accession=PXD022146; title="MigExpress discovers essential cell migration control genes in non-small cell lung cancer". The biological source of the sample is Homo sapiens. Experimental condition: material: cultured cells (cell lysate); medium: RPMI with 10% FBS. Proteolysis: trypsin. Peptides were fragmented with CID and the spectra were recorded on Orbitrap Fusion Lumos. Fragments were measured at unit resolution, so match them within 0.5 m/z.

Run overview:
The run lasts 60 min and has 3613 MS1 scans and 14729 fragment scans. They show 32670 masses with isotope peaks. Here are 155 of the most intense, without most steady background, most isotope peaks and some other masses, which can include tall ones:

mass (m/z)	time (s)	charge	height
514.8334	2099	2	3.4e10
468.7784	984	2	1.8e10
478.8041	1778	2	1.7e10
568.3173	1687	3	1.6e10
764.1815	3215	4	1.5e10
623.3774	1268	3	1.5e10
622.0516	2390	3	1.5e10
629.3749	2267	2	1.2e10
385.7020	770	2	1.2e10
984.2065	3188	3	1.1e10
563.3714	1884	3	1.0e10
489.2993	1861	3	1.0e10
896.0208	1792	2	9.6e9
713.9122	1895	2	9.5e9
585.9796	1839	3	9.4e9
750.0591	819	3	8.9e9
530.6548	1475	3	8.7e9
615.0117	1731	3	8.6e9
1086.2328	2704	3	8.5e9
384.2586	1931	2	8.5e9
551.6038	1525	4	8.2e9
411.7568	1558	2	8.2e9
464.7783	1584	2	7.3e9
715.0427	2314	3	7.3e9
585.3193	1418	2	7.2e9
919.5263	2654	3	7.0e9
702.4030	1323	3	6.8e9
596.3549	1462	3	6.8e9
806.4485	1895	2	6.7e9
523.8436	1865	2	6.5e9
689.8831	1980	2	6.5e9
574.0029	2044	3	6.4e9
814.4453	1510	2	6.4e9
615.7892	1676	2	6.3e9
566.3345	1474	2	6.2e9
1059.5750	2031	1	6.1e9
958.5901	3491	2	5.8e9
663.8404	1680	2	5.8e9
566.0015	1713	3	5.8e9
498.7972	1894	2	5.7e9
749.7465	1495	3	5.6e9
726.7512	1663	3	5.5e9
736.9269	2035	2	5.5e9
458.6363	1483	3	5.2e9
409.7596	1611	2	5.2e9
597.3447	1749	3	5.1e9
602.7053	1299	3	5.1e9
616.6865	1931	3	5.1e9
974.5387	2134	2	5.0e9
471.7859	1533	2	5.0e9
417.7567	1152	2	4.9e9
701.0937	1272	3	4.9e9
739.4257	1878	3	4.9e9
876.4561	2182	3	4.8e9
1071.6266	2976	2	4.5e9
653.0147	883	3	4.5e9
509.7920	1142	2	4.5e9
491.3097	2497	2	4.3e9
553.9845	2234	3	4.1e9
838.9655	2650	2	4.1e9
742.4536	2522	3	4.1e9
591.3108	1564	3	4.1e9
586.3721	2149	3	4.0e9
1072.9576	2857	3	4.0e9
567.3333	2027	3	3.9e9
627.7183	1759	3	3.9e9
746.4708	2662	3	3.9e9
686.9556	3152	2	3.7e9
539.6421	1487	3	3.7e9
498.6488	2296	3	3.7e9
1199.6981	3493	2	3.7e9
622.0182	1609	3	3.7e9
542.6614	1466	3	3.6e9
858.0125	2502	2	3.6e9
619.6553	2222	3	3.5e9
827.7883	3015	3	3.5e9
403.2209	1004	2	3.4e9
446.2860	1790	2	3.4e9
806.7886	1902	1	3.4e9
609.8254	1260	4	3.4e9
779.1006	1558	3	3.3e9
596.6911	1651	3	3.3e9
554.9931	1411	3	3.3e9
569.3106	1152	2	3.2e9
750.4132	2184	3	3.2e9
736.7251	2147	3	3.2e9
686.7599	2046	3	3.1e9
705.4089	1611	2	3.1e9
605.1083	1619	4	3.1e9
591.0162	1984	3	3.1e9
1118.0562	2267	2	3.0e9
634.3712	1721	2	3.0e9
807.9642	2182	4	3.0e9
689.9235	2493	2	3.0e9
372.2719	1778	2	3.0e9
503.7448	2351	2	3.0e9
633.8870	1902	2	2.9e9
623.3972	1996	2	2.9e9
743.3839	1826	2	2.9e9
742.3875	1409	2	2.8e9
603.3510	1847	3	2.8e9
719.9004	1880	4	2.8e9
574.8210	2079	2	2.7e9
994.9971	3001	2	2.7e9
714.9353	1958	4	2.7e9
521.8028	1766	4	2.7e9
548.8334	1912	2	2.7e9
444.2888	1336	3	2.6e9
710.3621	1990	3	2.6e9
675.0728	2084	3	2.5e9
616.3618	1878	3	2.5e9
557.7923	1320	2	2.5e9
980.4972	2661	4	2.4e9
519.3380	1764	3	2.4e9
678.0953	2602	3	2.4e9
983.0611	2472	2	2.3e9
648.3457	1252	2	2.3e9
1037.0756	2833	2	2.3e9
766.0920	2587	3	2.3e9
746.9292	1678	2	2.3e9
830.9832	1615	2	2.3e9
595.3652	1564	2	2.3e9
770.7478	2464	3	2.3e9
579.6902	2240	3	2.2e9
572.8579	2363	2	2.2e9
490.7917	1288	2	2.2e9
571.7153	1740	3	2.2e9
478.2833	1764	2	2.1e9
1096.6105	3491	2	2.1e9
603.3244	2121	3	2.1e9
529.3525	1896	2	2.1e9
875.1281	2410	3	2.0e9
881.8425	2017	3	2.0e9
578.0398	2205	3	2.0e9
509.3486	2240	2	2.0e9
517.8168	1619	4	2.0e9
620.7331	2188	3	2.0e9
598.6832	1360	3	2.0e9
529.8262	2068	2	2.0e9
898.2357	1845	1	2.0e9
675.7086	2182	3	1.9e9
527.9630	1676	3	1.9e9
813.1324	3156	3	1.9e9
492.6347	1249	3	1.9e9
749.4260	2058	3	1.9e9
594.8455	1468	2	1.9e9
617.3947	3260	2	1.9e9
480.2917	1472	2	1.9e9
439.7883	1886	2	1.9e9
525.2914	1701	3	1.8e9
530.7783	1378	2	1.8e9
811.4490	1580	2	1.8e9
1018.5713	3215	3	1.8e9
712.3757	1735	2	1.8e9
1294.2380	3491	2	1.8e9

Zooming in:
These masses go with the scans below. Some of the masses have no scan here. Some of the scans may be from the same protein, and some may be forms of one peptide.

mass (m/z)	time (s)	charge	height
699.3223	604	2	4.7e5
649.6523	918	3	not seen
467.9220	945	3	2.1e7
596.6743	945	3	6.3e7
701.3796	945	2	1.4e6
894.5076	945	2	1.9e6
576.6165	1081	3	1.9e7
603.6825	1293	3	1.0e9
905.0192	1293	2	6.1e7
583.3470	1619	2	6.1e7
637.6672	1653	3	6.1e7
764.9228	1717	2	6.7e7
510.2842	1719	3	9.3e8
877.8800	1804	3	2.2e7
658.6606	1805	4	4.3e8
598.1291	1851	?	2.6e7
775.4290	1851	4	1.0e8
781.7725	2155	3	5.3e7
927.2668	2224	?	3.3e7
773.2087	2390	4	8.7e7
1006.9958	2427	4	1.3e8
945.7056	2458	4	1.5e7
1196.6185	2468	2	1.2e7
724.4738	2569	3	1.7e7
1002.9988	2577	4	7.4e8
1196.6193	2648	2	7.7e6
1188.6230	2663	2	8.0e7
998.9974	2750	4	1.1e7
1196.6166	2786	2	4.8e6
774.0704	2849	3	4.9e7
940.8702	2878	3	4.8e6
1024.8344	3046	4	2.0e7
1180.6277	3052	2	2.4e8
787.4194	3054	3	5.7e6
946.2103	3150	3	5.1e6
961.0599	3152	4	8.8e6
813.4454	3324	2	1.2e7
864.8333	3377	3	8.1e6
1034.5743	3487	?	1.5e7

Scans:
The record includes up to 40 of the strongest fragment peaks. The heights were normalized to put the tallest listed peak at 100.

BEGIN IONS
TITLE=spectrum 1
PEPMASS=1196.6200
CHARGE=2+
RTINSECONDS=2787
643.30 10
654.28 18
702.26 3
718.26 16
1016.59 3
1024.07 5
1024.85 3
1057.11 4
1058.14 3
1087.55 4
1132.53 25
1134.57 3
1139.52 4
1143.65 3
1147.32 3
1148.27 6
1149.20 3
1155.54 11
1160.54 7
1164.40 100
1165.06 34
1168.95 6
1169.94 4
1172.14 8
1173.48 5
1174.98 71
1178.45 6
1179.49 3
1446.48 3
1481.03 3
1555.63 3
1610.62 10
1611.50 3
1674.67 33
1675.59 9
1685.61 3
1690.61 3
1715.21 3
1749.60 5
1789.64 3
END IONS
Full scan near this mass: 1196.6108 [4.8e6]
Peptide: (+229.16)-M(+15.99)LLDPMGGIVM(+15.99)TNDGNAILR, probability 80%; (+229.16)-M(+15.99)LLDPM(+15.99)GGIVMTNDGNAILR, probability 5%
Too few site-determining ions to place the modification firmly.
Source protein: T-complex protein 1 subunit gamma (CCT3, P49368)
Fragment matches under the best match: 643.30 [y6]; 718.26 [b4]; 1155.54 [b9-H2O]; 1173.48 [b9]; 1446.48 [y14]; 1674.67 [y16]; 1675.59 [y16 isotope]; 1749.60 [b14]

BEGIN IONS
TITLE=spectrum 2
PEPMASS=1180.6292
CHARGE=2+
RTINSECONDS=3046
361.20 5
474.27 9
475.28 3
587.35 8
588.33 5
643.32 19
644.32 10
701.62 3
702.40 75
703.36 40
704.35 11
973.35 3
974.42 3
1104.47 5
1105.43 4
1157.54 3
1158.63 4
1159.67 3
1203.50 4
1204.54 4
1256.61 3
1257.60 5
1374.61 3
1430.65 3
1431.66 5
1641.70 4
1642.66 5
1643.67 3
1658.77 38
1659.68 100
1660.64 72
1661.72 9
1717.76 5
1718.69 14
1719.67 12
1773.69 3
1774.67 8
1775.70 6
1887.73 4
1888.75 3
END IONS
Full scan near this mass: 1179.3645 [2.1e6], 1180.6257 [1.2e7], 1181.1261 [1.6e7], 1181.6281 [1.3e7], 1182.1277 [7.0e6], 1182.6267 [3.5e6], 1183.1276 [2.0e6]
Peptide: (+229.16)-MLLDPMGGIVMTNDGNAILR, probability 99%
Source protein: T-complex protein 1 subunit gamma (CCT3, P49368)
Fragment matches: 361.20 [b1]; 474.27 [b2]; 475.28 [b2 isotope]; 587.35 [b3]; 643.32 [y6]; 644.32 [y6 isotope]; 702.40 [b4]; 703.36 [b4 isotope]; 973.35 [y9]; 1104.47 [y10]; 1105.43 [y10 isotope]; 1157.54 [b9]; 1203.50 [y11]; 1256.61 [b10]; 1430.65 [y14]; 1641.70 [y16-NH3]; 1642.66 [y16-NH3 isotope]; 1658.77 [y16]; 1717.76 [b14]; 1773.69 [y17]; 1774.67 [b15]; 1775.70 [b15 isotope]

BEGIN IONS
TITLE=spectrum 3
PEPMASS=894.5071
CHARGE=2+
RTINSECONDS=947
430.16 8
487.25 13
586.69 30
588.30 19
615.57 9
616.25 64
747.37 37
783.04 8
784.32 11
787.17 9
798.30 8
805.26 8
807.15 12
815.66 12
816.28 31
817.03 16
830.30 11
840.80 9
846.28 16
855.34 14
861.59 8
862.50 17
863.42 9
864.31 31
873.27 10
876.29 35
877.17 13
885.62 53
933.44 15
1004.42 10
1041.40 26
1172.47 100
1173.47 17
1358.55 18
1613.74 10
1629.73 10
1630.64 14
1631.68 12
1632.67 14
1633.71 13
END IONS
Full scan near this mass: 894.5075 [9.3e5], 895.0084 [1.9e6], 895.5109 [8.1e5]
Peptide: (+229.16)-SLGEPAAGEGSAK(+229.16)R, probability 99%
Source protein: Ribonuclease P protein subunit p25 (RPP25, Q9BUL9)
Fragment matches: 430.16 [b2]; 487.25 [b3]; 586.69 [y10^2]; 588.30 [a4]; 616.25 [b4]; 747.37 [y5]; 784.32 [b6]; 855.34 [b7]; 876.29 [y6]; 877.17 [y6 isotope]; 885.62 [prec-H2O^2]; 933.44 [y7]; 1004.42 [y8]; 1041.40 [b9]; 1172.47 [y10]; 1173.47 [y10 isotope]; 1358.55 [y12]; 1613.74 [b13]

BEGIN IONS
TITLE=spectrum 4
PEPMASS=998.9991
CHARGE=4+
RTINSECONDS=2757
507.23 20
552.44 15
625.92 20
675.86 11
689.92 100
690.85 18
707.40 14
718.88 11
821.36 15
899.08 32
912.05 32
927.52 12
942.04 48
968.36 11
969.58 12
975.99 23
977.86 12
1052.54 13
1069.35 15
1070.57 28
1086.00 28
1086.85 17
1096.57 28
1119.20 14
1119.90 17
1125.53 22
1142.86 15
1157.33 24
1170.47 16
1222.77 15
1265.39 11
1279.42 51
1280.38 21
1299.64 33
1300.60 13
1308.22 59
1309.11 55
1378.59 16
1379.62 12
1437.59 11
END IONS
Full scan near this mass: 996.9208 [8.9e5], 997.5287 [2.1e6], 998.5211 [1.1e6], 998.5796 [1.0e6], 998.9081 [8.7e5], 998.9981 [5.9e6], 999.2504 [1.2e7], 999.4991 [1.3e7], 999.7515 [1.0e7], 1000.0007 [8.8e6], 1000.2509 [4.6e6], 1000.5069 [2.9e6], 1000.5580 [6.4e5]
Peptide: (+229.16)-FRC(+57.02)PEALFQPSFLGMESC(+57.02)GIHETTFNSIMK(+229.16), probability 99%
Source protein: Actin, cytoplasmic 2 (ACTG1, P63261) (or a close relative)
Fragment matches: 507.23 [y2]; 552.44 [b7^2]; 625.92 [b8^2]; 689.92 [b9^2]; 707.40 [y4]; 821.36 [y5]; 899.08 [b21^3]; 912.05 [b13^2]; 927.52 [y14^2]; 942.04 [b22^3]; 968.36 [y6]; 1069.35 [y7]; 1070.57 [b16^2]; 1086.00 [y17^2]; 1142.86 [y18^2]; 1170.47 [y8]; 1222.77 [b19^2]; 1279.42 [b20^2]; 1299.64 [y9]; 1300.60 [y9 isotope]; 1308.22 [y21^2]; 1378.59 [b9]; 1379.62 [b9 isotope]

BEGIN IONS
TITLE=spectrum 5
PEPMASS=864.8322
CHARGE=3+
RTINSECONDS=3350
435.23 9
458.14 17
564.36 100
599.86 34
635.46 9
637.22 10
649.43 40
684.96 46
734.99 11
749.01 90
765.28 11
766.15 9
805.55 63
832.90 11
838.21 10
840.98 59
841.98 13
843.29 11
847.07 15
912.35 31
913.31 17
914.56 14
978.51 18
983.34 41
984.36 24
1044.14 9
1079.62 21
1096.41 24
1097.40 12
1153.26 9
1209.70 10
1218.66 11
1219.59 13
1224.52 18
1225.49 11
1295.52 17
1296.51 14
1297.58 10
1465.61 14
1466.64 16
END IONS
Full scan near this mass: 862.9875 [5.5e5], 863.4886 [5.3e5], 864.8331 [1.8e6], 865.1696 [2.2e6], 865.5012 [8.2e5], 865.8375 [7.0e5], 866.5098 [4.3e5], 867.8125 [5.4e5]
Peptide: (+229.16)-QK(+229.16)LSPDAVAQLAFQMAFLR, probability 99%
Source protein: Carnitine O-palmitoyltransferase 2, mitochondrial (CPT2, P23786)
Fragment matches: 435.23 [y3]; 458.14 [b4^2]; 564.36 [b6^2]; 599.86 [b7^2]; 637.22 [y5]; 649.43 [b8^2]; 684.96 [b9^2]; 749.01 [b10^2]; 765.28 [y6]; 805.55 [b11^2]; 840.98 [b12^2]; 912.35 [y7]; 913.31 [y7 isotope]; 978.51 [b14^2]; 983.34 [y8]; 984.36 [y8 isotope]; 1044.14 [b15^2]; 1079.62 [b16^2]; 1096.41 [y9]; 1097.40 [y9 isotope]; 1153.26 [b17^2]; 1209.70 [b18^2]; 1224.52 [y10]; 1225.49 [y10 isotope]; 1295.52 [y11]; 1296.51 [y11 isotope]; 1465.61 [y13]

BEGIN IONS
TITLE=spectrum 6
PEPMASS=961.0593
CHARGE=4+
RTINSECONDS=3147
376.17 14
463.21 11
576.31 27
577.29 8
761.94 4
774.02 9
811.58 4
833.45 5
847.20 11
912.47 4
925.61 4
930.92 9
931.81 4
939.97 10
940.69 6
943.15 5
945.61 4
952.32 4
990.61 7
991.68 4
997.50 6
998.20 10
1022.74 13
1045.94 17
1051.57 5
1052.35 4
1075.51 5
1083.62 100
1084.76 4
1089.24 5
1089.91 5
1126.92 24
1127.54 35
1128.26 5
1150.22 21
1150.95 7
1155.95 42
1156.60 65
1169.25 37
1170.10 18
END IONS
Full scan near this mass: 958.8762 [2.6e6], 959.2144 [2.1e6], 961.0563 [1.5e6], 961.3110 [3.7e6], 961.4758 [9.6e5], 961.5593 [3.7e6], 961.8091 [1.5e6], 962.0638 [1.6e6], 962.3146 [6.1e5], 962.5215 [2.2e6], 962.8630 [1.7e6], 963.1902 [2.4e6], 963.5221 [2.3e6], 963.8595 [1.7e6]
Peptide: (+229.16)-DGHLPISEFALLVAGETK(+229.16)PSSSLSIGSIISK(+229.16), probability 90%
Source protein: Envoplakin (EVPL, Q92817)
Fragment matches: 376.17 [y1]; 463.21 [y2]; 576.31 [y3]; 577.29 [y3 isotope]; 761.94 [b12^2]; 774.02 [y19^3 or b18-H2O^3]; 833.45 [y6]; 847.20 [b14^2]; 930.92 [b16-H2O^2 or b23-H2O^3]; 939.97 [b16^2]; 990.61 [b17^2]; 1022.74 [b26^3]; 1126.92 [b29^3]; 1155.95 [b30^3]; 1169.25 [b18^2]

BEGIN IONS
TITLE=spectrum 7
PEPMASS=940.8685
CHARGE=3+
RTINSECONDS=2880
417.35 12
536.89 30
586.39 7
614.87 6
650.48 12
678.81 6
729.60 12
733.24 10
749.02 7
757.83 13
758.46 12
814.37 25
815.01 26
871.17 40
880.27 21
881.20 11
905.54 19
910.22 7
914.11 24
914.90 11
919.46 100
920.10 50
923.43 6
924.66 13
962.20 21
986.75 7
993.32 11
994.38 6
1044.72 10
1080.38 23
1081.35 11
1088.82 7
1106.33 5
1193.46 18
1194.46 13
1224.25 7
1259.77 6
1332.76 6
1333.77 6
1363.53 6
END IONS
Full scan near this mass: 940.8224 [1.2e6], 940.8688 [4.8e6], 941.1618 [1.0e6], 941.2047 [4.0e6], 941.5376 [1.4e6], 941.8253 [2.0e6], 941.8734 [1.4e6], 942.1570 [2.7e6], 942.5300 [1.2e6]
Peptide: (+229.16)-GK(+229.16)TVLDVGAGTGILSIFC(+57.02)AQAGAR, probability 99%
Source protein: Protein arginine N-methyltransferase 6 (PRMT6, Q96LA8)
Fragment matches: 536.89 [b6^2]; 586.39 [b7^2]; 614.87 [b8^2]; 650.48 [b9^2]; 678.81 [b10^2]; 729.60 [b11^2]; 733.24 [y7]; 749.02 [b12-H2O^2]; 757.83 [b12^2]; 814.37 [b13^2]; 871.17 [b14^2]; 880.27 [y8]; 881.20 [y8 isotope]; 905.54 [b15-H2O^2]; 923.43 [y19-H2O^2]; 962.20 [b16-H2O^2]; 993.32 [y9]; 994.38 [y9 isotope]; 1044.72 [b17^2]; 1080.38 [y10]; 1081.35 [y10 isotope]; 1088.82 [y22^2]; 1193.46 [y11]; 1194.46 [y11 isotope]; 1224.25 [b20^2]; 1259.77 [b21^2]; 1363.53 [y13]

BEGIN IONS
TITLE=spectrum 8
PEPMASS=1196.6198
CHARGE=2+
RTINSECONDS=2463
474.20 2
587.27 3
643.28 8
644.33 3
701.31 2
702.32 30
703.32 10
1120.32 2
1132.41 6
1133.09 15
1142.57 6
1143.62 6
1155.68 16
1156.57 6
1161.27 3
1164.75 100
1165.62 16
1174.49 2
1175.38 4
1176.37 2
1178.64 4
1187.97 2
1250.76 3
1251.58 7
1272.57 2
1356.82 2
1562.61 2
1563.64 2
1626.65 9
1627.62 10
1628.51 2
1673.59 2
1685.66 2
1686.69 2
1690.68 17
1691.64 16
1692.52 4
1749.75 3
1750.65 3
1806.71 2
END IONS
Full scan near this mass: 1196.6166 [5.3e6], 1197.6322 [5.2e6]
Compared with scan 2, the neutral mass is about 31.98 Da heavier. The peaks in common include scan 2's b2, b3, b4 and y6. Moved by the same mass: that scan's b14 to 1749.75, b15 to 1806.71, y16 to 1690.68.
Peptide: (+229.16)-MLLDPM(+15.99)GGIVM(+15.99)TNDGNAILR, probability 90%
Source protein: T-complex protein 1 subunit gamma (CCT3, P49368)
Fragment matches: 474.20 [b2]; 587.27 [b3]; 643.28 [y6]; 644.33 [y6 isotope]; 702.32 [b4]; 703.32 [b4 isotope]; 1120.32 [y10]; 1155.68 [b9-H2O]; 1156.57 [b9-H2O isotope]; 1272.57 [b10]; 1690.68 [y16]; 1691.64 [y16 isotope]; 1749.75 [b14]; 1750.65 [b14 isotope]; 1806.71 [b15]

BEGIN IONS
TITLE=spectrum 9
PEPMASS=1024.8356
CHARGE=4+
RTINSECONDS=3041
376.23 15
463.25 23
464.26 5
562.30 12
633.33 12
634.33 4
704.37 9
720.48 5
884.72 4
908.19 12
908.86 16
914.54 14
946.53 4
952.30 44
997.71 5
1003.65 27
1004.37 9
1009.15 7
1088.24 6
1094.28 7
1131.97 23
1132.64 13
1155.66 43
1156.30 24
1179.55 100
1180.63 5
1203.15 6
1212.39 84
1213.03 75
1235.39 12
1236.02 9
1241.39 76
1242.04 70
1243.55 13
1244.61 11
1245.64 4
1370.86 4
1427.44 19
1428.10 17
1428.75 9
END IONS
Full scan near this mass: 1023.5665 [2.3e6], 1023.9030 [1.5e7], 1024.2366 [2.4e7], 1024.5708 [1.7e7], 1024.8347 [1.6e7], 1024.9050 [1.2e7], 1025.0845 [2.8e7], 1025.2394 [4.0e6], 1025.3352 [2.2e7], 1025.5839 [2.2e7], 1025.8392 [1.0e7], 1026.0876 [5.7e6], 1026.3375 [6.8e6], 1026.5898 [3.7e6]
Peptide: (+229.16)-VLK(+229.16)EVEAVIPDHC(+57.02)IFASNTSALPISEIAAVSK(+229.16), probability 90%
Source protein: Trifunctional enzyme subunit alpha, mitochondrial (HADHA, P40939)
Fragment matches: 376.23 [y1]; 463.25 [y2]; 464.26 [y2 isotope]; 562.30 [y3]; 633.33 [y4]; 634.33 [y4 isotope]; 704.37 [y5]; 720.48 [b9^2]; 908.86 [y16^2]; 914.54 [b21^3]; 946.53 [y7]; 952.30 [b22^3]; 1009.15 [y18-H2O^2]; 1155.66 [b28^3]; 1212.39 [b30^3]; 1213.03 [y30-H2O^3]; 1241.39 [b18^2]; 1243.55 [y10]; 1244.61 [y10 isotope]; 1370.86 [b21^2]; 1427.44 [b22^2]

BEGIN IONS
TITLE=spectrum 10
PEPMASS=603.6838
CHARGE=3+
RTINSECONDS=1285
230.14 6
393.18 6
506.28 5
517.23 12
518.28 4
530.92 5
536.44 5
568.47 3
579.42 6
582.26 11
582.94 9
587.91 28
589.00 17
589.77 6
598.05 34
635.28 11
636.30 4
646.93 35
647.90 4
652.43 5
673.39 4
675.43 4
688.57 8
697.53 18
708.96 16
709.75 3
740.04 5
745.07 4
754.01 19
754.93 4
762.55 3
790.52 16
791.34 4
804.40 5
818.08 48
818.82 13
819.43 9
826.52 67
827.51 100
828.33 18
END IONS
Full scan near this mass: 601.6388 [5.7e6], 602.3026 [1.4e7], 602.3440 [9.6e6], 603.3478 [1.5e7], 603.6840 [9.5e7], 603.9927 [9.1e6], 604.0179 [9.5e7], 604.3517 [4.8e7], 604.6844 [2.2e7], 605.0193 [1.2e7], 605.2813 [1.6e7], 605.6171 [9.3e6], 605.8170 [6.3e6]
Peptide: (+229.16)-YLENGK(+229.16)ETLQR, probability 99%
Source protein: HLA class I histocompatibility antigen, C alpha chain (HLA-C, P10321) (or a close relative)
Fragment matches: 393.18 [b1]; 506.28 [b2]; 517.23 [y4]; 518.28 [y4 isotope]; 530.92 [y7^2]; 582.26 [b6^2]; 587.91 [y8^2]; 598.05 [prec-H2O^3]; 635.28 [b3]; 636.30 [b3 isotope]; 646.93 [b7^2]; 652.43 [y9^2]; 697.53 [b8^2]; 708.96 [y10^2]; 754.01 [b9^2]; 818.08 [b10^2]

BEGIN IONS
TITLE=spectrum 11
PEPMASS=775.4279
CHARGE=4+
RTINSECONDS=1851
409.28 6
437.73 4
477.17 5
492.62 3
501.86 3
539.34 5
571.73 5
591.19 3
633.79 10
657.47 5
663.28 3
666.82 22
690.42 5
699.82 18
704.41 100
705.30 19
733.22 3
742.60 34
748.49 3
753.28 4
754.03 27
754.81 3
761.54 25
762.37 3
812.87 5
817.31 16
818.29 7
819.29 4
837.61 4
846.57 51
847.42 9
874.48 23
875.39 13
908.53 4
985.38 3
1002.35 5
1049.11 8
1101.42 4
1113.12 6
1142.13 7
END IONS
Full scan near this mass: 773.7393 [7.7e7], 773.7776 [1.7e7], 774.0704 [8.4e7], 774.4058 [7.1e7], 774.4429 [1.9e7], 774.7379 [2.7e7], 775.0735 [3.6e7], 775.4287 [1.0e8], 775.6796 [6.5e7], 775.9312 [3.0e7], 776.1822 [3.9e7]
Peptide: (+229.16)-YK(+229.16)LVDNTDPHAWVVQGPGGETK(+229.16), probability 99%
Source protein: Envoplakin (EVPL, Q92817)
Fragment matches: 409.28 [y6^2]; 437.73 [y7^2]; 477.17 [y2]; 501.86 [y8^2]; 539.34 [b5^2]; 633.79 [b12^3]; 663.28 [y4]; 666.82 [b13^3]; 699.82 [b14^3]; 704.41 [b8^2]; 742.60 [b15^3]; 761.54 [b16^3]; 817.31 [y6]; 818.29 [y6 isotope]; 846.57 [y14^2]; 874.48 [y7]; 875.39 [y7 isotope]; 985.38 [y8-NH3]; 1049.11 [b14^2]; 1101.42 [y9]; 1113.12 [b15^2]

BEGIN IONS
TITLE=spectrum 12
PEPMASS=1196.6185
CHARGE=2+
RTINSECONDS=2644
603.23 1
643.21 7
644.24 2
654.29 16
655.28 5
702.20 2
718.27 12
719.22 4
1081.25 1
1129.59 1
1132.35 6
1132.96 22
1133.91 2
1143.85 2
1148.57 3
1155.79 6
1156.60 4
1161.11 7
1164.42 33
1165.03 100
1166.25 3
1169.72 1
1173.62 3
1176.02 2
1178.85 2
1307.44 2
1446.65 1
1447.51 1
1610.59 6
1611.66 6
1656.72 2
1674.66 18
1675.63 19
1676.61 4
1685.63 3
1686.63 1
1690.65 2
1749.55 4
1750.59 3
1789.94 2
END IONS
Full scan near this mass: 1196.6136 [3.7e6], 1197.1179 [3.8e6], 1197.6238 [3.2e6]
Peptide: (+229.16)-M(+15.99)LLDPMGGIVM(+15.99)TNDGNAILR, probability 90%
Source protein: T-complex protein 1 subunit gamma (CCT3, P49368)
Fragment matches: 603.23 [b3]; 643.21 [y6]; 644.24 [y6 isotope]; 718.27 [b4]; 719.22 [b4 isotope]; 1173.62 [b9]; 1656.72 [y16-H2O]; 1674.66 [y16]; 1675.63 [y16 isotope]; 1749.55 [b14]; 1750.59 [b14 isotope]

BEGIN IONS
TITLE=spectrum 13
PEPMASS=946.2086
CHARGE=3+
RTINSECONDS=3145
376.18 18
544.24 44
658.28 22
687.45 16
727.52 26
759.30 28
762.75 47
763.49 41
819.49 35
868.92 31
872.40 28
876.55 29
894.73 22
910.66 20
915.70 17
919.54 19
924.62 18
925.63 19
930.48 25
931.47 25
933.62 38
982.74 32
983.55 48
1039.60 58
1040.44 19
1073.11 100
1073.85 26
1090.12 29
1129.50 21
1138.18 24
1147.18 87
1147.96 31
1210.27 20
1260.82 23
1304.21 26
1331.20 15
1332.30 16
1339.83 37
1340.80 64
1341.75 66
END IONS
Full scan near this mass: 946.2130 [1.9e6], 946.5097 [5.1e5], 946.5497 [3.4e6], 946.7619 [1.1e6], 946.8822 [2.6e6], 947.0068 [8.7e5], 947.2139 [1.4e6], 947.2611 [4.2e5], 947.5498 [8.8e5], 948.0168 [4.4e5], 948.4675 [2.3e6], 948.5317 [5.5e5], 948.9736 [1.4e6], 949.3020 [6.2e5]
Peptide: (+229.16)-STGPITVAEYMK(+229.16)EVLTNPAK(+229.16), probability 99%
Source protein: Protein arginine methyltransferase NDUFAF7, mitochondrial (NDUFAF7, Q7L592)
Fragment matches: 376.18 [y1]; 544.24 [y3]; 658.28 [y4]; 759.30 [y5]; 868.92 [b12^2]; 872.40 [y6]; 876.55 [y11^2]; 924.62 [b13-H2O^2]; 933.62 [b13^2]; 982.74 [b14^2]; 1039.60 [b15^2]; 1090.12 [b16^2]; 1138.18 [b17-H2O^2]; 1147.18 [b17^2]; 1210.27 [y18^2]; 1260.82 [y19^2]

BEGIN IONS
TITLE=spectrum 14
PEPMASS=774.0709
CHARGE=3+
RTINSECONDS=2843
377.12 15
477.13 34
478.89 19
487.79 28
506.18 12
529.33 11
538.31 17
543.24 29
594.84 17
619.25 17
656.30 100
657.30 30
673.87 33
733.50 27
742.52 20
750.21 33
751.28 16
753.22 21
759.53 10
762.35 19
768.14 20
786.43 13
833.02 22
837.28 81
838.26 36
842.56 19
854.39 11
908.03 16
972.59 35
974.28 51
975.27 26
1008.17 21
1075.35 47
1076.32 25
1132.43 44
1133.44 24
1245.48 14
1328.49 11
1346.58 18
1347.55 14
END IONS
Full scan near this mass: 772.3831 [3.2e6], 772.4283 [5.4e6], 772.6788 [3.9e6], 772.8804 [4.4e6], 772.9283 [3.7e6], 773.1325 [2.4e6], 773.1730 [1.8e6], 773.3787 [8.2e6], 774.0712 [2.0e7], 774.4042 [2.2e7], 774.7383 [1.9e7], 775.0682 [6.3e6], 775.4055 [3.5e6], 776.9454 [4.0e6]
Peptide: (+229.16)-DVVLPTYDITHSMLEAMR, probability 99%
Source protein: Protein O-glucosyltransferase 3 (POGLUT3, Q7Z4H8)
Fragment matches: 377.12 [y3]; 487.79 [y8^2]; 506.18 [y4]; 529.33 [y9-H2O^2]; 538.31 [y9^2]; 543.24 [b3]; 594.84 [y10^2]; 619.25 [y5]; 656.30 [b4]; 657.30 [b4 isotope]; 673.87 [b10^2]; 733.50 [b11-H2O^2 or y12^2]; 742.52 [b11^2]; 750.21 [y6]; 751.28 [y6 isotope]; 753.22 [b5]; 768.14 [prec-H2O^3]; 833.02 [y14^2]; 837.28 [y7]; 838.26 [y7 isotope]; 842.56 [b13-H2O^2]; 854.39 [b6]; 908.03 [b14^2]; 972.59 [b15^2]; 974.28 [y8]; 975.27 [y8 isotope]; 1008.17 [b16^2]; 1075.35 [y9]; 1076.32 [y9 isotope]; 1132.43 [b8]; 1133.44 [b8 isotope]; 1245.48 [b9]; 1346.58 [b10]; 1347.55 [b10 isotope]

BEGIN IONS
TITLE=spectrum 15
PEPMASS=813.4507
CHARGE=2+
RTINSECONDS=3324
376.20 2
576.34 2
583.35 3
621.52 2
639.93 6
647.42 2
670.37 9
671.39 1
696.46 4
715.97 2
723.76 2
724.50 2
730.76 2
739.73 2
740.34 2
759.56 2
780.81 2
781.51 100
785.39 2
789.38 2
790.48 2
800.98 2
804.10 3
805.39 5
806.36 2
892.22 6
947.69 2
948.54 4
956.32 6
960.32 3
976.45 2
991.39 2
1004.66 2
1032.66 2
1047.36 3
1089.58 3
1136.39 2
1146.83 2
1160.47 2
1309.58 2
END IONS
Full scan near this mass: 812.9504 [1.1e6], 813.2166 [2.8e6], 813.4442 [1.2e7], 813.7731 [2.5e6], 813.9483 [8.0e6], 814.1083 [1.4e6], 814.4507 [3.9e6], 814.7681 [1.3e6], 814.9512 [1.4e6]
Peptide: (+229.16)-LM(+15.99)GFFDFFK(+229.16), probability 90%
Source protein: Protein O-glucosyltransferase 3 (POGLUT3, Q7Z4H8)
Fragment matches: 376.20 [y1]; 670.37 [y3]; 671.39 [y3 isotope]; 956.32 [b6]

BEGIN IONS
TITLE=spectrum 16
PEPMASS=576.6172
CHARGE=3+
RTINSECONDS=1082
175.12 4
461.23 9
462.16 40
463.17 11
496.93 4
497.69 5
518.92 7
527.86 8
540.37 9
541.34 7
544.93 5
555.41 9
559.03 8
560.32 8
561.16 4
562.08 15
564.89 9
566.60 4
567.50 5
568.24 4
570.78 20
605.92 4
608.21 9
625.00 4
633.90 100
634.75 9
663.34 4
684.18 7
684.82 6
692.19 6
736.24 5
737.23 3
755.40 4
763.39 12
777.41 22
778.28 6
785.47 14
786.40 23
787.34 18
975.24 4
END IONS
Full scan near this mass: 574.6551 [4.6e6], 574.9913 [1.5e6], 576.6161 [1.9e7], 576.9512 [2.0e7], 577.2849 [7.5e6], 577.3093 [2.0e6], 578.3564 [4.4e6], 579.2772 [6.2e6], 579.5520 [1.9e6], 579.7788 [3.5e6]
Peptide: (+229.16)-GSSFQSGRDDTWR, probability 99%
Source protein: Exocyst complex component 2 (EXOC2, Q96KP1)
Fragment matches: 175.12 [y1]; 461.23 [b3]; 462.16 [y3]; 463.17 [y3 isotope]; 496.93 [y8^2]; 518.92 [b8^2]; 570.78 [prec-H2O^3]; 608.21 [b4]; 633.90 [b10^2]; 684.18 [b11^2]; 692.19 [y5]; 736.24 [b5]; 777.41 [b12^2]

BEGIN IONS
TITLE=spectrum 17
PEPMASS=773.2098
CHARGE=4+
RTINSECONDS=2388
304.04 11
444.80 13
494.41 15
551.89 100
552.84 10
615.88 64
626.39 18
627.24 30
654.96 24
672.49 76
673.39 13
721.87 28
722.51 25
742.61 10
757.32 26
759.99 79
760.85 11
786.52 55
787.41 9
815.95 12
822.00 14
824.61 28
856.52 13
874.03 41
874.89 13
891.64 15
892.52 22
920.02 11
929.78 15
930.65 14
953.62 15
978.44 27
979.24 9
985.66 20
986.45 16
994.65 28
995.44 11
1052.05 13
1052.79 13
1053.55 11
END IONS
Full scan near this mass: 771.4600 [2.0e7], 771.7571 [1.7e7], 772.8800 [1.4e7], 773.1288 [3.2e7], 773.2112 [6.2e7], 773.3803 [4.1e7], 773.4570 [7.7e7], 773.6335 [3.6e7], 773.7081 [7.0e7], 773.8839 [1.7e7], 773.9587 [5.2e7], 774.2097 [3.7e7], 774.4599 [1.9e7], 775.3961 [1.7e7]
Peptide: (+229.16)-K(+229.16)MGLVDQLVEPLGPGLK(+229.16)PPEER, probability 99%
Source protein: Trifunctional enzyme subunit alpha, mitochondrial (HADHA, P40939)
Fragment matches: 304.04 [y2]; 444.80 [b4^2]; 494.41 [b5^2]; 551.89 [b6^2]; 615.88 [b7^2]; 626.39 [y9^2]; 627.24 [y5]; 654.96 [y10^2]; 672.49 [b8^2]; 721.87 [b9^2]; 759.99 [y12^2]; 786.52 [b10^2]; 822.00 [b17^3]; 824.61 [y13^2]; 874.03 [y14^2]; 891.64 [b12^2]; 920.02 [b13^2]; 994.65 [y16^2]; 1052.05 [y17^2]

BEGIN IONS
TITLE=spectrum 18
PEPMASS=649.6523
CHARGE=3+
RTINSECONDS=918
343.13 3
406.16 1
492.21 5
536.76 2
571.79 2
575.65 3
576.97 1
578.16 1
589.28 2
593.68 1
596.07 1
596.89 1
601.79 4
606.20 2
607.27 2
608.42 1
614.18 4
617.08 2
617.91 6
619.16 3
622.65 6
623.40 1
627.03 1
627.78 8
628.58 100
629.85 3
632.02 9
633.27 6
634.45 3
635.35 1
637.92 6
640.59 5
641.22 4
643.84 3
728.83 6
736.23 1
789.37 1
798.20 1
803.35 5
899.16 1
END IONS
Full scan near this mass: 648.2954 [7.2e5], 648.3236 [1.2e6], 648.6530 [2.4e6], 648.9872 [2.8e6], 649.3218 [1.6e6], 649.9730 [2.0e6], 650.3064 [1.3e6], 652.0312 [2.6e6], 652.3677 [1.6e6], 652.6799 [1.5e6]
Peptide: not identified

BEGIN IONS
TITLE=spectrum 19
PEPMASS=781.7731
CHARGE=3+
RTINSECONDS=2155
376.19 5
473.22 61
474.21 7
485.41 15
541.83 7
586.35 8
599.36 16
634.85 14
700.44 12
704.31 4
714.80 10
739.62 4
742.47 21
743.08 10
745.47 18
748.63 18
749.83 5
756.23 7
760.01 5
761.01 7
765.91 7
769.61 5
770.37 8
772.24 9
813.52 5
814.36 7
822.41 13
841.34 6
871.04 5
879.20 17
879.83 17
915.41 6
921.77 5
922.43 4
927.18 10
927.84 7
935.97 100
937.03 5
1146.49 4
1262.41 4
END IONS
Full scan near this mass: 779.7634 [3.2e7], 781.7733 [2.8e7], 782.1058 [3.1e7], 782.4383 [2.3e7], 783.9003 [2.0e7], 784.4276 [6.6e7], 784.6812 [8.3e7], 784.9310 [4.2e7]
Peptide: (+229.16)-LFTIHQIDAC(+57.02)TNNLPK(+229.16), probability 99%
Source protein: E3 ubiquitin-protein ligase SMURF2 (SMURF2, Q9HAU4)
Fragment matches: 376.19 [y1]; 473.22 [y2]; 474.21 [y2 isotope]; 485.41 [b6^2]; 586.35 [y3]; 599.36 [b8^2]; 634.85 [b9^2]; 700.44 [y4]; 704.31 [b4]; 714.80 [b10^2]; 743.08 [y11-H2O^2]; 814.36 [y5]; 822.41 [b12^2]; 841.34 [b5]; 879.20 [b13^2]; 915.41 [y6]; 927.18 [b14-H2O^2 or y14^2]; 935.97 [b14^2]; 1146.49 [y8]

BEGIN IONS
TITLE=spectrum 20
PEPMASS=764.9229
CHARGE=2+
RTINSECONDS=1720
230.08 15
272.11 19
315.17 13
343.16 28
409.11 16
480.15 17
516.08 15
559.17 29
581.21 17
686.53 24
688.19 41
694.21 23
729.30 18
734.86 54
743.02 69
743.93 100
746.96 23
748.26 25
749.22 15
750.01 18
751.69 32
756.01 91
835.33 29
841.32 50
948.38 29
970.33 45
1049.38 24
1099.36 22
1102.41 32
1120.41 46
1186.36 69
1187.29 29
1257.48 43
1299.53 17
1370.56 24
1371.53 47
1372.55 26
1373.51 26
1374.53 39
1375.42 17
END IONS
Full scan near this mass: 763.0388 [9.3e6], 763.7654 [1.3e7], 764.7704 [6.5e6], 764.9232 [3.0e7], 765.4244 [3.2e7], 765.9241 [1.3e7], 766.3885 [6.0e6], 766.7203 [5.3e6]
Peptide: (+229.16)-LSEEFLTAHPR, probability 99%
Source protein: Tubulin-specific chaperone E (TBCE, Q15813)
Fragment matches: 272.11 [y2]; 315.17 [a1]; 343.16 [b1]; 409.11 [y3]; 480.15 [y4]; 559.17 [b3]; 581.21 [y5]; 688.19 [b4]; 694.21 [y6]; 756.01 [prec-H2O^2]; 835.33 [b5]; 841.32 [y7]; 948.38 [b6]; 970.33 [y8]; 1049.38 [b7]; 1099.36 [y9]; 1102.41 [b8-H2O]; 1120.41 [b8]; 1186.36 [y10]; 1187.29 [y10 isotope]; 1257.48 [b9]

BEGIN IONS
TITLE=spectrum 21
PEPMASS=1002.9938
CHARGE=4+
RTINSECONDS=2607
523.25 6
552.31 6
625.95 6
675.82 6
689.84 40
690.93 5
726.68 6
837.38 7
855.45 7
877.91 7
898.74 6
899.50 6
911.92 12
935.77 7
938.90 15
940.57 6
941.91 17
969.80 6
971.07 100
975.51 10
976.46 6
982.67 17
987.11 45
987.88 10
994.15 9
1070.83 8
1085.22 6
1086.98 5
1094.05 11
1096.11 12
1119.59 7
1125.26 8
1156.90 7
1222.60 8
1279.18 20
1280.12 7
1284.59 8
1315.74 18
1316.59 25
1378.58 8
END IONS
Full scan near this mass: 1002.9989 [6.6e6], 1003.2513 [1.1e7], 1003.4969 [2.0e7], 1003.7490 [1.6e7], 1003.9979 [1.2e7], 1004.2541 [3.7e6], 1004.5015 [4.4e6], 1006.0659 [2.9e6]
Against scan 4, this peptide measures about 15.98 Da heavier. Shared peaks include that scan's b7^2, b8^2, b9, b9^2, b13^2, b16^2, b20^2 and b22^3. Shifted by that mass, divided by the ion's charge: scan 4's y2 to 523.25, y5 to 837.38, y9 to 1315.74, y17^2 to 1094.05, y21^2 to 1316.59.
Peptide: (+229.16)-FRC(+57.02)PEALFQPSFLGMESC(+57.02)GIHETTFNSIM(+15.99)K(+229.16), probability 99%
Source protein: Actin, cytoplasmic 2 (ACTG1, P63261) (or a close relative)
Fragment matches: 523.25 [y2]; 552.31 [b7^2]; 625.95 [b8^2]; 689.84 [b9^2]; 837.38 [y5]; 855.45 [b12^2]; 877.91 [y21^3]; 911.92 [b13^2]; 940.57 [b14^2]; 941.91 [b22^3]; 975.51 [b23^3]; 1070.83 [b16^2]; 1094.05 [y17^2]; 1096.11 [b26^3]; 1222.60 [b19^2 or a8]; 1279.18 [b20^2]; 1315.74 [y9]; 1316.59 [y21^2]; 1378.58 [b9]

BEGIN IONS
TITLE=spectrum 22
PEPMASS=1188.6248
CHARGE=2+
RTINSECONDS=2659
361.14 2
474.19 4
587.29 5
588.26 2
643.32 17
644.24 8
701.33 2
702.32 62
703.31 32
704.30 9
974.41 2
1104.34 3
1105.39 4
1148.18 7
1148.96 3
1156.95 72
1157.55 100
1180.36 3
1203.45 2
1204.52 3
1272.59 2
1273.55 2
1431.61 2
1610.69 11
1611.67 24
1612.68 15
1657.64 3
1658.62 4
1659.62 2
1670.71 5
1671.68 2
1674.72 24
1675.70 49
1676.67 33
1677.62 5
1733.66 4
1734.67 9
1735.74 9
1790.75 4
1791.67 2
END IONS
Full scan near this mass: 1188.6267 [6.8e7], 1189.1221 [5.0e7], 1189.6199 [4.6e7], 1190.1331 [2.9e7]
Compared with scan 12, the neutral mass is about 15.99 Da lighter. The peaks in common include that scan's y6 and y16. Moved by the same mass: that scan's b3 to 587.29, b4 to 702.32, b14 to 1733.66.
Peptide: (+229.16)-MLLDPM(+15.99)GGIVMTNDGNAILR, probability 80%; (+229.16)-MLLDPMGGIVM(+15.99)TNDGNAILR, probability 5%
Too few site-determining ions to place the modification firmly.
Source protein: T-complex protein 1 subunit gamma (CCT3, P49368)
Fragment matches under the best match: 361.14 [b1]; 474.19 [b2]; 587.29 [b3]; 588.26 [b3 isotope]; 643.32 [y6]; 644.24 [y6 isotope]; 702.32 [b4]; 703.31 [b4 isotope]; 1104.34 [y10]; 1203.45 [y11]; 1272.59 [b10]; 1657.64 [y16-NH3]; 1674.72 [y16]; 1733.66 [b14]; 1790.75 [b15]; 1791.67 [b15 isotope]

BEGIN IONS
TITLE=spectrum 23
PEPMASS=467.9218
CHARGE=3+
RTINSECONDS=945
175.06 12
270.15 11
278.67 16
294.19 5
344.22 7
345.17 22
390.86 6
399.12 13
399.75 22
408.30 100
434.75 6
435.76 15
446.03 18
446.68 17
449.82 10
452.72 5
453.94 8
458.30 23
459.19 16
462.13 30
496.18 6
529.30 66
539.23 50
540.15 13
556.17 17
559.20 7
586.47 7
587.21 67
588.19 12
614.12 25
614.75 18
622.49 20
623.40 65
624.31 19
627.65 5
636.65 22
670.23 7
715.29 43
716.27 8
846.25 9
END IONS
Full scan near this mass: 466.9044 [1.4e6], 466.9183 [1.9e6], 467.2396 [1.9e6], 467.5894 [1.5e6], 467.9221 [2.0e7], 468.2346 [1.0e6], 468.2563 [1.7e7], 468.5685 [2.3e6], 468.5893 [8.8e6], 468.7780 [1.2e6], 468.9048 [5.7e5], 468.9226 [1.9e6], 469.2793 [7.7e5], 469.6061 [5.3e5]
Peptide: (+229.16)-DLEQMPQRR, probability 99%
Source protein: Protein IWS1 homolog (IWS1, Q96ST2)
Fragment matches: 175.06 [y1]; 278.67 [y4^2]; 294.19 [b3^2]; 344.22 [y5^2]; 345.17 [b1]; 408.30 [y6^2]; 458.30 [b2]; 459.19 [y3]; 462.13 [prec-H2O^3]; 529.30 [y8^2]; 539.23 [y4-NH3]; 540.15 [y4-NH3 isotope]; 556.17 [y4]; 559.20 [a3]; 587.21 [b3]; 588.19 [b3 isotope]; 614.12 [b8^2]; 670.23 [y5-NH3]; 715.29 [b4]; 716.27 [b4 isotope]; 846.25 [b5]

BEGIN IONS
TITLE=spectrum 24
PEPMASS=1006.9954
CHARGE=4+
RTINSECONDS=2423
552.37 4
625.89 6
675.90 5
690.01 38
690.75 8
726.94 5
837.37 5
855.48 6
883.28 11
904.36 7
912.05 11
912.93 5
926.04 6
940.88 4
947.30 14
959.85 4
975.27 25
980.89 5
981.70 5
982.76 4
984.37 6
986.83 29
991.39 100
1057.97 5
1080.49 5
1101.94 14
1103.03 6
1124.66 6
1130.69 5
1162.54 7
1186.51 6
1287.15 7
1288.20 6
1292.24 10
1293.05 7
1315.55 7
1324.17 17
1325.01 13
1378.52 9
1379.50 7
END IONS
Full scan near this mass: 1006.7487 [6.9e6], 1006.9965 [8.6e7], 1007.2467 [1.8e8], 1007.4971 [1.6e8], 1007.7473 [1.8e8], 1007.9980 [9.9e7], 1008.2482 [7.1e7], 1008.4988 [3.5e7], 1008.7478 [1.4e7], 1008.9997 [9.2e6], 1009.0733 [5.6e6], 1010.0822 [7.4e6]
Compared with scan 21, this peptide measures about 16.01 Da heavier. Recurring here: scan 21's b7^2, b8^2, b9, b9^2, b12^2, b13^2, y5 and y9. Moved by the same mass, divided by the ion's charge: that scan's b20^2 to 1287.15, b22^3 to 947.30, y17^2 to 1101.94, y21^2 to 1324.17, y21^3 to 883.28.
Peptide: (+229.16)-FRC(+57.02)PEALFQPSFLGM(+15.99)ESC(+57.02)GIHETTFNSIM(+15.99)K(+229.16), probability 90%
Source protein: Actin, cytoplasmic 2 (ACTG1, P63261) (or a close relative)
Fragment matches: 552.37 [b7^2]; 625.89 [b8^2]; 690.01 [b9^2]; 726.94 [y10^2]; 837.37 [y5]; 855.48 [b12^2]; 883.28 [y21^3]; 912.05 [b13^2]; 947.30 [b22^3]; 984.37 [y6]; 991.39 [y15-NH3^2 or y15-H2O^2]; 1101.94 [y17^2]; 1186.51 [y8]; 1287.15 [b20^2]; 1315.55 [y9]; 1324.17 [y21^2]; 1378.52 [b9]; 1379.50 [b9 isotope]

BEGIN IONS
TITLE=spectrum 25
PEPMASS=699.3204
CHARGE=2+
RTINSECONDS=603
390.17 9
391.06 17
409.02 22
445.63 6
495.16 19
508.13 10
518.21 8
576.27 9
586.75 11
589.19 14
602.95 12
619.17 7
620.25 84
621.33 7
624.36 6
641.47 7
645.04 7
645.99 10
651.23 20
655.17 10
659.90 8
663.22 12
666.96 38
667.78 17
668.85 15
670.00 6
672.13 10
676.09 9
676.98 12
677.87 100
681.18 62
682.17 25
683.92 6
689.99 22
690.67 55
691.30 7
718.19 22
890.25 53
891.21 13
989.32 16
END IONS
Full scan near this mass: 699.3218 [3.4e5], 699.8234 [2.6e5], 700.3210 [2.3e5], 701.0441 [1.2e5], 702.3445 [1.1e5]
Peptide: unassigned

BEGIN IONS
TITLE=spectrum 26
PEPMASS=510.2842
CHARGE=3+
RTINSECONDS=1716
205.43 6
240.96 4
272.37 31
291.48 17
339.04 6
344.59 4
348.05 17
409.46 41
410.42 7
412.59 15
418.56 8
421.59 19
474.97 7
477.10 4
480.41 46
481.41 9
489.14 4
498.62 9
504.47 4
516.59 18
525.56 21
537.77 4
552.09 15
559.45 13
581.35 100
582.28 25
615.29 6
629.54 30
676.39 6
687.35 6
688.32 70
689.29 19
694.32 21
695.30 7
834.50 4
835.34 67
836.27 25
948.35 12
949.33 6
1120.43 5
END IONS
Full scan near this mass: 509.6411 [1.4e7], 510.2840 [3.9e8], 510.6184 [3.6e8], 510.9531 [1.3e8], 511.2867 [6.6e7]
Same neutral mass as scan 20, in a different charge state and at about the same time. The peaks in common include that scan's b3, b4, b5, b6, y2, y4, y5 and y6.
Peptide: (+229.16)-LSEEFLTAHPR, probability 99%
Source protein: Tubulin-specific chaperone E (TBCE, Q15813)
Fragment matches: 205.43 [y3^2]; 240.96 [y4^2]; 272.37 [y2]; 291.48 [y5^2]; 348.05 [y6^2]; 409.46 [y3 or b5-H2O^2]; 418.56 [b5^2]; 421.59 [y7^2]; 474.97 [b6^2]; 480.41 [y4]; 481.41 [y4 isotope]; 504.47 [prec-H2O^3]; 516.59 [b7-H2O^2]; 525.56 [b7^2]; 552.09 [b8-H2O^2]; 559.45 [b3]; 581.35 [y5]; 582.28 [y5 isotope]; 629.54 [b9^2]; 676.39 [y6-H2O]; 688.32 [b4]; 689.29 [b4 isotope]; 694.32 [y6]; 695.30 [y6 isotope]; 835.34 [b5]; 836.27 [b5 isotope]; 948.35 [b6]; 949.33 [b6 isotope]

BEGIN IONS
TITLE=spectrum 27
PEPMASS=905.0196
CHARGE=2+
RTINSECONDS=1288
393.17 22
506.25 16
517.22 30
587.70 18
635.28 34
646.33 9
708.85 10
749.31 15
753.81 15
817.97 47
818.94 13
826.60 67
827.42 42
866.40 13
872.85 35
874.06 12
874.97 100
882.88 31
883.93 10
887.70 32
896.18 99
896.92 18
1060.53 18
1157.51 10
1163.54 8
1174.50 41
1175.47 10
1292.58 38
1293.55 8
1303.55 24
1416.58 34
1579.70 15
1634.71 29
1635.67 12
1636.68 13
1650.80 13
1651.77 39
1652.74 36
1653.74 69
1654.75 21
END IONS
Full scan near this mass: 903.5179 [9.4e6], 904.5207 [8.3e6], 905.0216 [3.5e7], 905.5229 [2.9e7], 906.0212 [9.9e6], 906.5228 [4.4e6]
The same neutral mass as scan 10, in a different charge state and at about the same time. The peaks in common include that scan's b1, b2, b3, b9^2, b10^2, y4, y8^2 and y10^2.
Peptide: (+229.16)-YLENGK(+229.16)ETLQR, probability 99%
Source protein: HLA class I histocompatibility antigen, C alpha chain (HLA-C, P10321) (or a close relative)
Fragment matches: 393.17 [b1]; 506.25 [b2]; 517.22 [y4]; 587.70 [y8^2]; 635.28 [b3]; 646.33 [y5]; 708.85 [y10^2]; 749.31 [b4]; 753.81 [b9^2]; 817.97 [b10^2]; 896.18 [prec-H2O^2]; 896.92 [prec-NH3^2]; 1060.53 [y7]; 1157.51 [y8-NH3]; 1163.54 [b6]; 1174.50 [y8]; 1175.47 [y8 isotope]; 1292.58 [b7]; 1293.55 [b7 isotope]; 1303.55 [y9]; 1416.58 [y10]; 1634.71 [b10]; 1635.67 [b10 isotope]

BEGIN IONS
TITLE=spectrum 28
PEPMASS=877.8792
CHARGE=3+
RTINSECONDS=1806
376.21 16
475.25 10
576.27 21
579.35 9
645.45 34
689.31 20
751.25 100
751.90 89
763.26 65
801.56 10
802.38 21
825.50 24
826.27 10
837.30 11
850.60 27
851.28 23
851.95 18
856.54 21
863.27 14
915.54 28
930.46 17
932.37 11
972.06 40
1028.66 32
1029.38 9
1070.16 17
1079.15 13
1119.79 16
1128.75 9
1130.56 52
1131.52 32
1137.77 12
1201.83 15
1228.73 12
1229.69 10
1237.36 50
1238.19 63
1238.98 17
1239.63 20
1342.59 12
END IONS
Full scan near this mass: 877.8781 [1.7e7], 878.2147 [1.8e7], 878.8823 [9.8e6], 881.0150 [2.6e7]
Peptide: (+229.16)-DK(+229.16)TEK(+229.16)PDTVQLLTVK(+229.16), probability 99%
Source protein: A-kinase anchor protein 12 (AKAP12, Q02952)
Fragment matches: 376.21 [y1]; 475.25 [y2]; 576.27 [y3]; 645.45 [b5^2]; 689.31 [y4]; 751.25 [b7^2]; 763.26 [y14^3]; 802.38 [y5]; 850.60 [y11^2]; 851.28 [b9^2]; 915.54 [b10^2]; 930.46 [y6]; 932.37 [b4]; 972.06 [b11^2]; 1028.66 [b12^2]; 1070.16 [b13-H2O^2]; 1079.15 [b13^2]; 1128.75 [b14^2]; 1130.56 [y8]; 1131.52 [y8 isotope]; 1342.59 [y10]

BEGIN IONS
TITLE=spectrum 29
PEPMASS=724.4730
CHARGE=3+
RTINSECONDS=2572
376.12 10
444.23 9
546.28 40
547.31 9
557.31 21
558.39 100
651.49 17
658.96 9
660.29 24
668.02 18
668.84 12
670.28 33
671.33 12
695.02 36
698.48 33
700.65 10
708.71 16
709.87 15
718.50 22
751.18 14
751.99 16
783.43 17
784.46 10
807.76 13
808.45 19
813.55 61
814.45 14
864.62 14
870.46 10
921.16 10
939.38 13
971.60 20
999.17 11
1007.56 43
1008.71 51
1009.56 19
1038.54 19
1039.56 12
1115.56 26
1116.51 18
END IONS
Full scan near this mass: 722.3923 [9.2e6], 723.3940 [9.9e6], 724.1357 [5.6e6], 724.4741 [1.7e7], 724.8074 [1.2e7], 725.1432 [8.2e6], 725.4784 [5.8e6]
Peptide: (+229.16)-TLLLLSSVPK(+229.16)DGLK(+229.16), probability 99%
Source protein: Glucocorticoid receptor (NR3C1, P04150)
Fragment matches: 376.12 [y1]; 444.23 [b2]; 546.28 [y3]; 547.31 [y3 isotope]; 557.31 [b3]; 558.39 [y6^2]; 651.49 [y8^2]; 670.28 [b4]; 671.33 [b4 isotope]; 695.02 [y9^2]; 718.50 [prec-H2O^3]; 783.43 [b5]; 784.46 [b5 isotope]; 808.45 [y11^2]; 813.55 [b11^2]; 864.62 [y12^2]; 870.46 [b6]; 921.16 [y13^2]; 1038.54 [b8-H2O]; 1039.56 [b8-H2O isotope]; 1115.56 [y6]; 1116.51 [y6 isotope]

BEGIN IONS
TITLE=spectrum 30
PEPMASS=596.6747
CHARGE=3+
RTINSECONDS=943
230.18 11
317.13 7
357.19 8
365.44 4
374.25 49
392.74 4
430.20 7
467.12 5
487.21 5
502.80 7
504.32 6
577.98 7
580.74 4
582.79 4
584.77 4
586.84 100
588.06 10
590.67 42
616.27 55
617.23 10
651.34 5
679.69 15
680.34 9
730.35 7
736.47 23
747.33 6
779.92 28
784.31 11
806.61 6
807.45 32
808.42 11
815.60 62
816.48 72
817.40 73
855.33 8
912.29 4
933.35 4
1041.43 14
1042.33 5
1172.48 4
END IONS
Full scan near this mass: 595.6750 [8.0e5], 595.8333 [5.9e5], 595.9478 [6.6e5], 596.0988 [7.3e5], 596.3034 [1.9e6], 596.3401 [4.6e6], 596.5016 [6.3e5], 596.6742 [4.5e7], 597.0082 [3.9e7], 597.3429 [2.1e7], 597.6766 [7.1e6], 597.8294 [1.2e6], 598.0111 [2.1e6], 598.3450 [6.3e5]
The same neutral mass as scan 3, in a different charge state and at about the same time. Shared peaks include scan 3's b4, b6, b7, b9, y5, y7, y10 and y10^2.
Peptide: (+229.16)-SLGEPAAGEGSAK(+229.16)R, probability 99%
Source protein: Ribonuclease P protein subunit p25 (RPP25, Q9BUL9)
Fragment matches: 317.13 [b1]; 357.19 [b5^2]; 374.25 [y5^2]; 430.20 [b2]; 467.12 [y7^2]; 487.21 [b3]; 502.80 [y8^2]; 586.84 [y10^2]; 590.67 [prec-H2O^3]; 616.27 [b4]; 617.23 [b4 isotope]; 651.34 [y11^2]; 679.69 [y12^2]; 730.35 [y5-NH3]; 736.47 [y13^2]; 747.33 [y5]; 784.31 [b6]; 807.45 [b13^2]; 855.33 [b7]; 912.29 [b8]; 933.35 [y7]; 1041.43 [b9]; 1042.33 [b9 isotope]; 1172.48 [y10]

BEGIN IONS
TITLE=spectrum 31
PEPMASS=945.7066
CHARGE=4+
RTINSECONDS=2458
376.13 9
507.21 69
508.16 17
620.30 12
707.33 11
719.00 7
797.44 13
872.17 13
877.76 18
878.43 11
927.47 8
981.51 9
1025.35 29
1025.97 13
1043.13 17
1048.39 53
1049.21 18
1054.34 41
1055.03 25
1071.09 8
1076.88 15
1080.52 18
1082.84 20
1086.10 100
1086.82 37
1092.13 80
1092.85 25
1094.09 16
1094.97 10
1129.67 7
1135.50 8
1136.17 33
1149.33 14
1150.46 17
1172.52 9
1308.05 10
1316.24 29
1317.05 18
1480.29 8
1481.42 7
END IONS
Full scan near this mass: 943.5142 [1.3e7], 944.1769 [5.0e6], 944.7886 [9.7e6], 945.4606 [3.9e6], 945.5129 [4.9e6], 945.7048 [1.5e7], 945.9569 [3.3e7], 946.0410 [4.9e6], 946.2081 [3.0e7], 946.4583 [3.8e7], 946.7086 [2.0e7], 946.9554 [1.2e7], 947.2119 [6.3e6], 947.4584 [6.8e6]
Against scan 21, the neutral mass is about 229.15 Da lighter. The peaks in common include that scan's y21^2 and y21^3. Moved by the same mass, divided by the ion's charge: scan 21's b9 to 1149.33, b13^2 to 797.44.
Peptide: FRC(+57.02)PEALFQPSFLGM(+15.99)ESC(+57.02)GIHETTFNSIMK(+229.16), probability 90%
Source protein: Actin, cytoplasmic 2 (ACTG1, P63261) (or a close relative)
Fragment matches: 376.13 [y1]; 507.21 [y2]; 508.16 [y2 isotope]; 620.30 [y3]; 707.33 [y4]; 719.00 [y10^2]; 797.44 [b13^2]; 877.76 [y21^3]; 927.47 [y14^2]; 1054.34 [b27^3]; 1092.13 [b28^3]; 1129.67 [b29-H2O^3]; 1135.50 [b29^3]; 1149.33 [b9]; 1150.46 [y18^2]; 1172.52 [b20^2]; 1316.24 [y21^2]; 1480.29 [b25^2]

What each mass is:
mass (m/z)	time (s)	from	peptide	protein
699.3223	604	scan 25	unknown	-
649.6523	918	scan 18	unknown	-
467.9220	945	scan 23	(+229.16)-DLEQMPQRR	IWS1
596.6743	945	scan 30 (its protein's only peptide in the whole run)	(+229.16)-SLGEPAAGEGSAK(+229.16)R	RPP25 (rests on one peptide)
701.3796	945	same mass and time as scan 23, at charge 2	(+229.16)-DLEQMPQRR	IWS1
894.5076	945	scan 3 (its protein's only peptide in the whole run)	(+229.16)-SLGEPAAGEGSAK(+229.16)R	RPP25 (rests on one peptide)
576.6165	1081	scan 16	(+229.16)-GSSFQSGRDDTWR	EXOC2
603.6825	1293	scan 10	(+229.16)-YLENGK(+229.16)ETLQR	HLA-C (or a close relative)
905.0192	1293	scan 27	(+229.16)-YLENGK(+229.16)ETLQR	HLA-C (or a close relative)
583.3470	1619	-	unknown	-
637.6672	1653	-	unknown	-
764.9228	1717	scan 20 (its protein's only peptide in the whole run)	(+229.16)-LSEEFLTAHPR	TBCE (rests on one peptide)
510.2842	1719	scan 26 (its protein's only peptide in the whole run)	(+229.16)-LSEEFLTAHPR	TBCE (rests on one peptide)
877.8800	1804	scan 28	(+229.16)-DK(+229.16)TEK(+229.16)PDTVQLLTVK(+229.16)	AKAP12
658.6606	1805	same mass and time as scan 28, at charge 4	(+229.16)-DK(+229.16)TEK(+229.16)PDTVQLLTVK(+229.16)	AKAP12
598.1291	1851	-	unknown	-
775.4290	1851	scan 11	(+229.16)-YK(+229.16)LVDNTDPHAWVVQGPGGETK(+229.16)	EVPL
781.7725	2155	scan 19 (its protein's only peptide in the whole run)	(+229.16)-LFTIHQIDAC(+57.02)TNNLPK(+229.16)	SMURF2 (rests on one peptide)
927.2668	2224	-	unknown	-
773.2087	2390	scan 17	(+229.16)-K(+229.16)MGLVDQLVEPLGPGLK(+229.16)PPEER	HADHA
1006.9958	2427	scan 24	(+229.16)-FRC(+57.02)PEALFQPSFLGM(+15.99)ESC(+57.02)GIHETTFNSIM(+15.99)K(+229.16)	ACTG1 (or a close relative)
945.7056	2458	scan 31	FRC(+57.02)PEALFQPSFLGM(+15.99)ESC(+57.02)GIHETTFNSIMK(+229.16)	ACTG1 (or a close relative)
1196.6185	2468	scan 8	(+229.16)-MLLDPM(+15.99)GGIVM(+15.99)TNDGNAILR	CCT3
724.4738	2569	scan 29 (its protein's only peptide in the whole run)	(+229.16)-TLLLLSSVPK(+229.16)DGLK(+229.16)	NR3C1 (rests on one peptide)
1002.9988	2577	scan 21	(+229.16)-FRC(+57.02)PEALFQPSFLGMESC(+57.02)GIHETTFNSIM(+15.99)K(+229.16)	ACTG1 (or a close relative)
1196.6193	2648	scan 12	(+229.16)-M(+15.99)LLDPMGGIVM(+15.99)TNDGNAILR	CCT3
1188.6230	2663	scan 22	(+229.16)-MLLDPM(+15.99)GGIVMTNDGNAILR (site uncertain)	CCT3
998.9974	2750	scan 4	(+229.16)-FRC(+57.02)PEALFQPSFLGMESC(+57.02)GIHETTFNSIMK(+229.16)	ACTG1 (or a close relative)
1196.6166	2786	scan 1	(+229.16)-M(+15.99)LLDPMGGIVM(+15.99)TNDGNAILR (site uncertain)	CCT3
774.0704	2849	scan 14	(+229.16)-DVVLPTYDITHSMLEAMR	POGLUT3
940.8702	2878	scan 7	(+229.16)-GK(+229.16)TVLDVGAGTGILSIFC(+57.02)AQAGAR	PRMT6
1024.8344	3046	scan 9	(+229.16)-VLK(+229.16)EVEAVIPDHC(+57.02)IFASNTSALPISEIAAVSK(+229.16)	HADHA
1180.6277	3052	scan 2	(+229.16)-MLLDPMGGIVMTNDGNAILR	CCT3
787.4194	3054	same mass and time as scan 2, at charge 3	(+229.16)-MLLDPMGGIVMTNDGNAILR	CCT3
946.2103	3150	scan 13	(+229.16)-STGPITVAEYMK(+229.16)EVLTNPAK(+229.16)	NDUFAF7
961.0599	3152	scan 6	(+229.16)-DGHLPISEFALLVAGETK(+229.16)PSSSLSIGSIISK(+229.16)	EVPL
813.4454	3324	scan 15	(+229.16)-LM(+15.99)GFFDFFK(+229.16)	POGLUT3
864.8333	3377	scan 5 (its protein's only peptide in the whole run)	(+229.16)-QK(+229.16)LSPDAVAQLAFQMAFLR	CPT2 (rests on one peptide)
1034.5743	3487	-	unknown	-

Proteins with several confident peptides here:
- Scans 6 and 11: 2 peptides of Envoplakin (EVPL, Q92817). These scans cover residues 437-458 and 1768-1798 of its 2033 residues.
- Scans 9 and 17: 2 peptides of Trifunctional enzyme subunit alpha, mitochondrial (HADHA, P40939). These scans cover residues 214-235 and 458-489 of its 763 residues.
- Scans 14 and 15: 2 peptides of Protein O-glucosyltransferase 3 (POGLUT3, Q7Z4H8). These scans cover residues 270-287 and 358-366 of its 507 residues.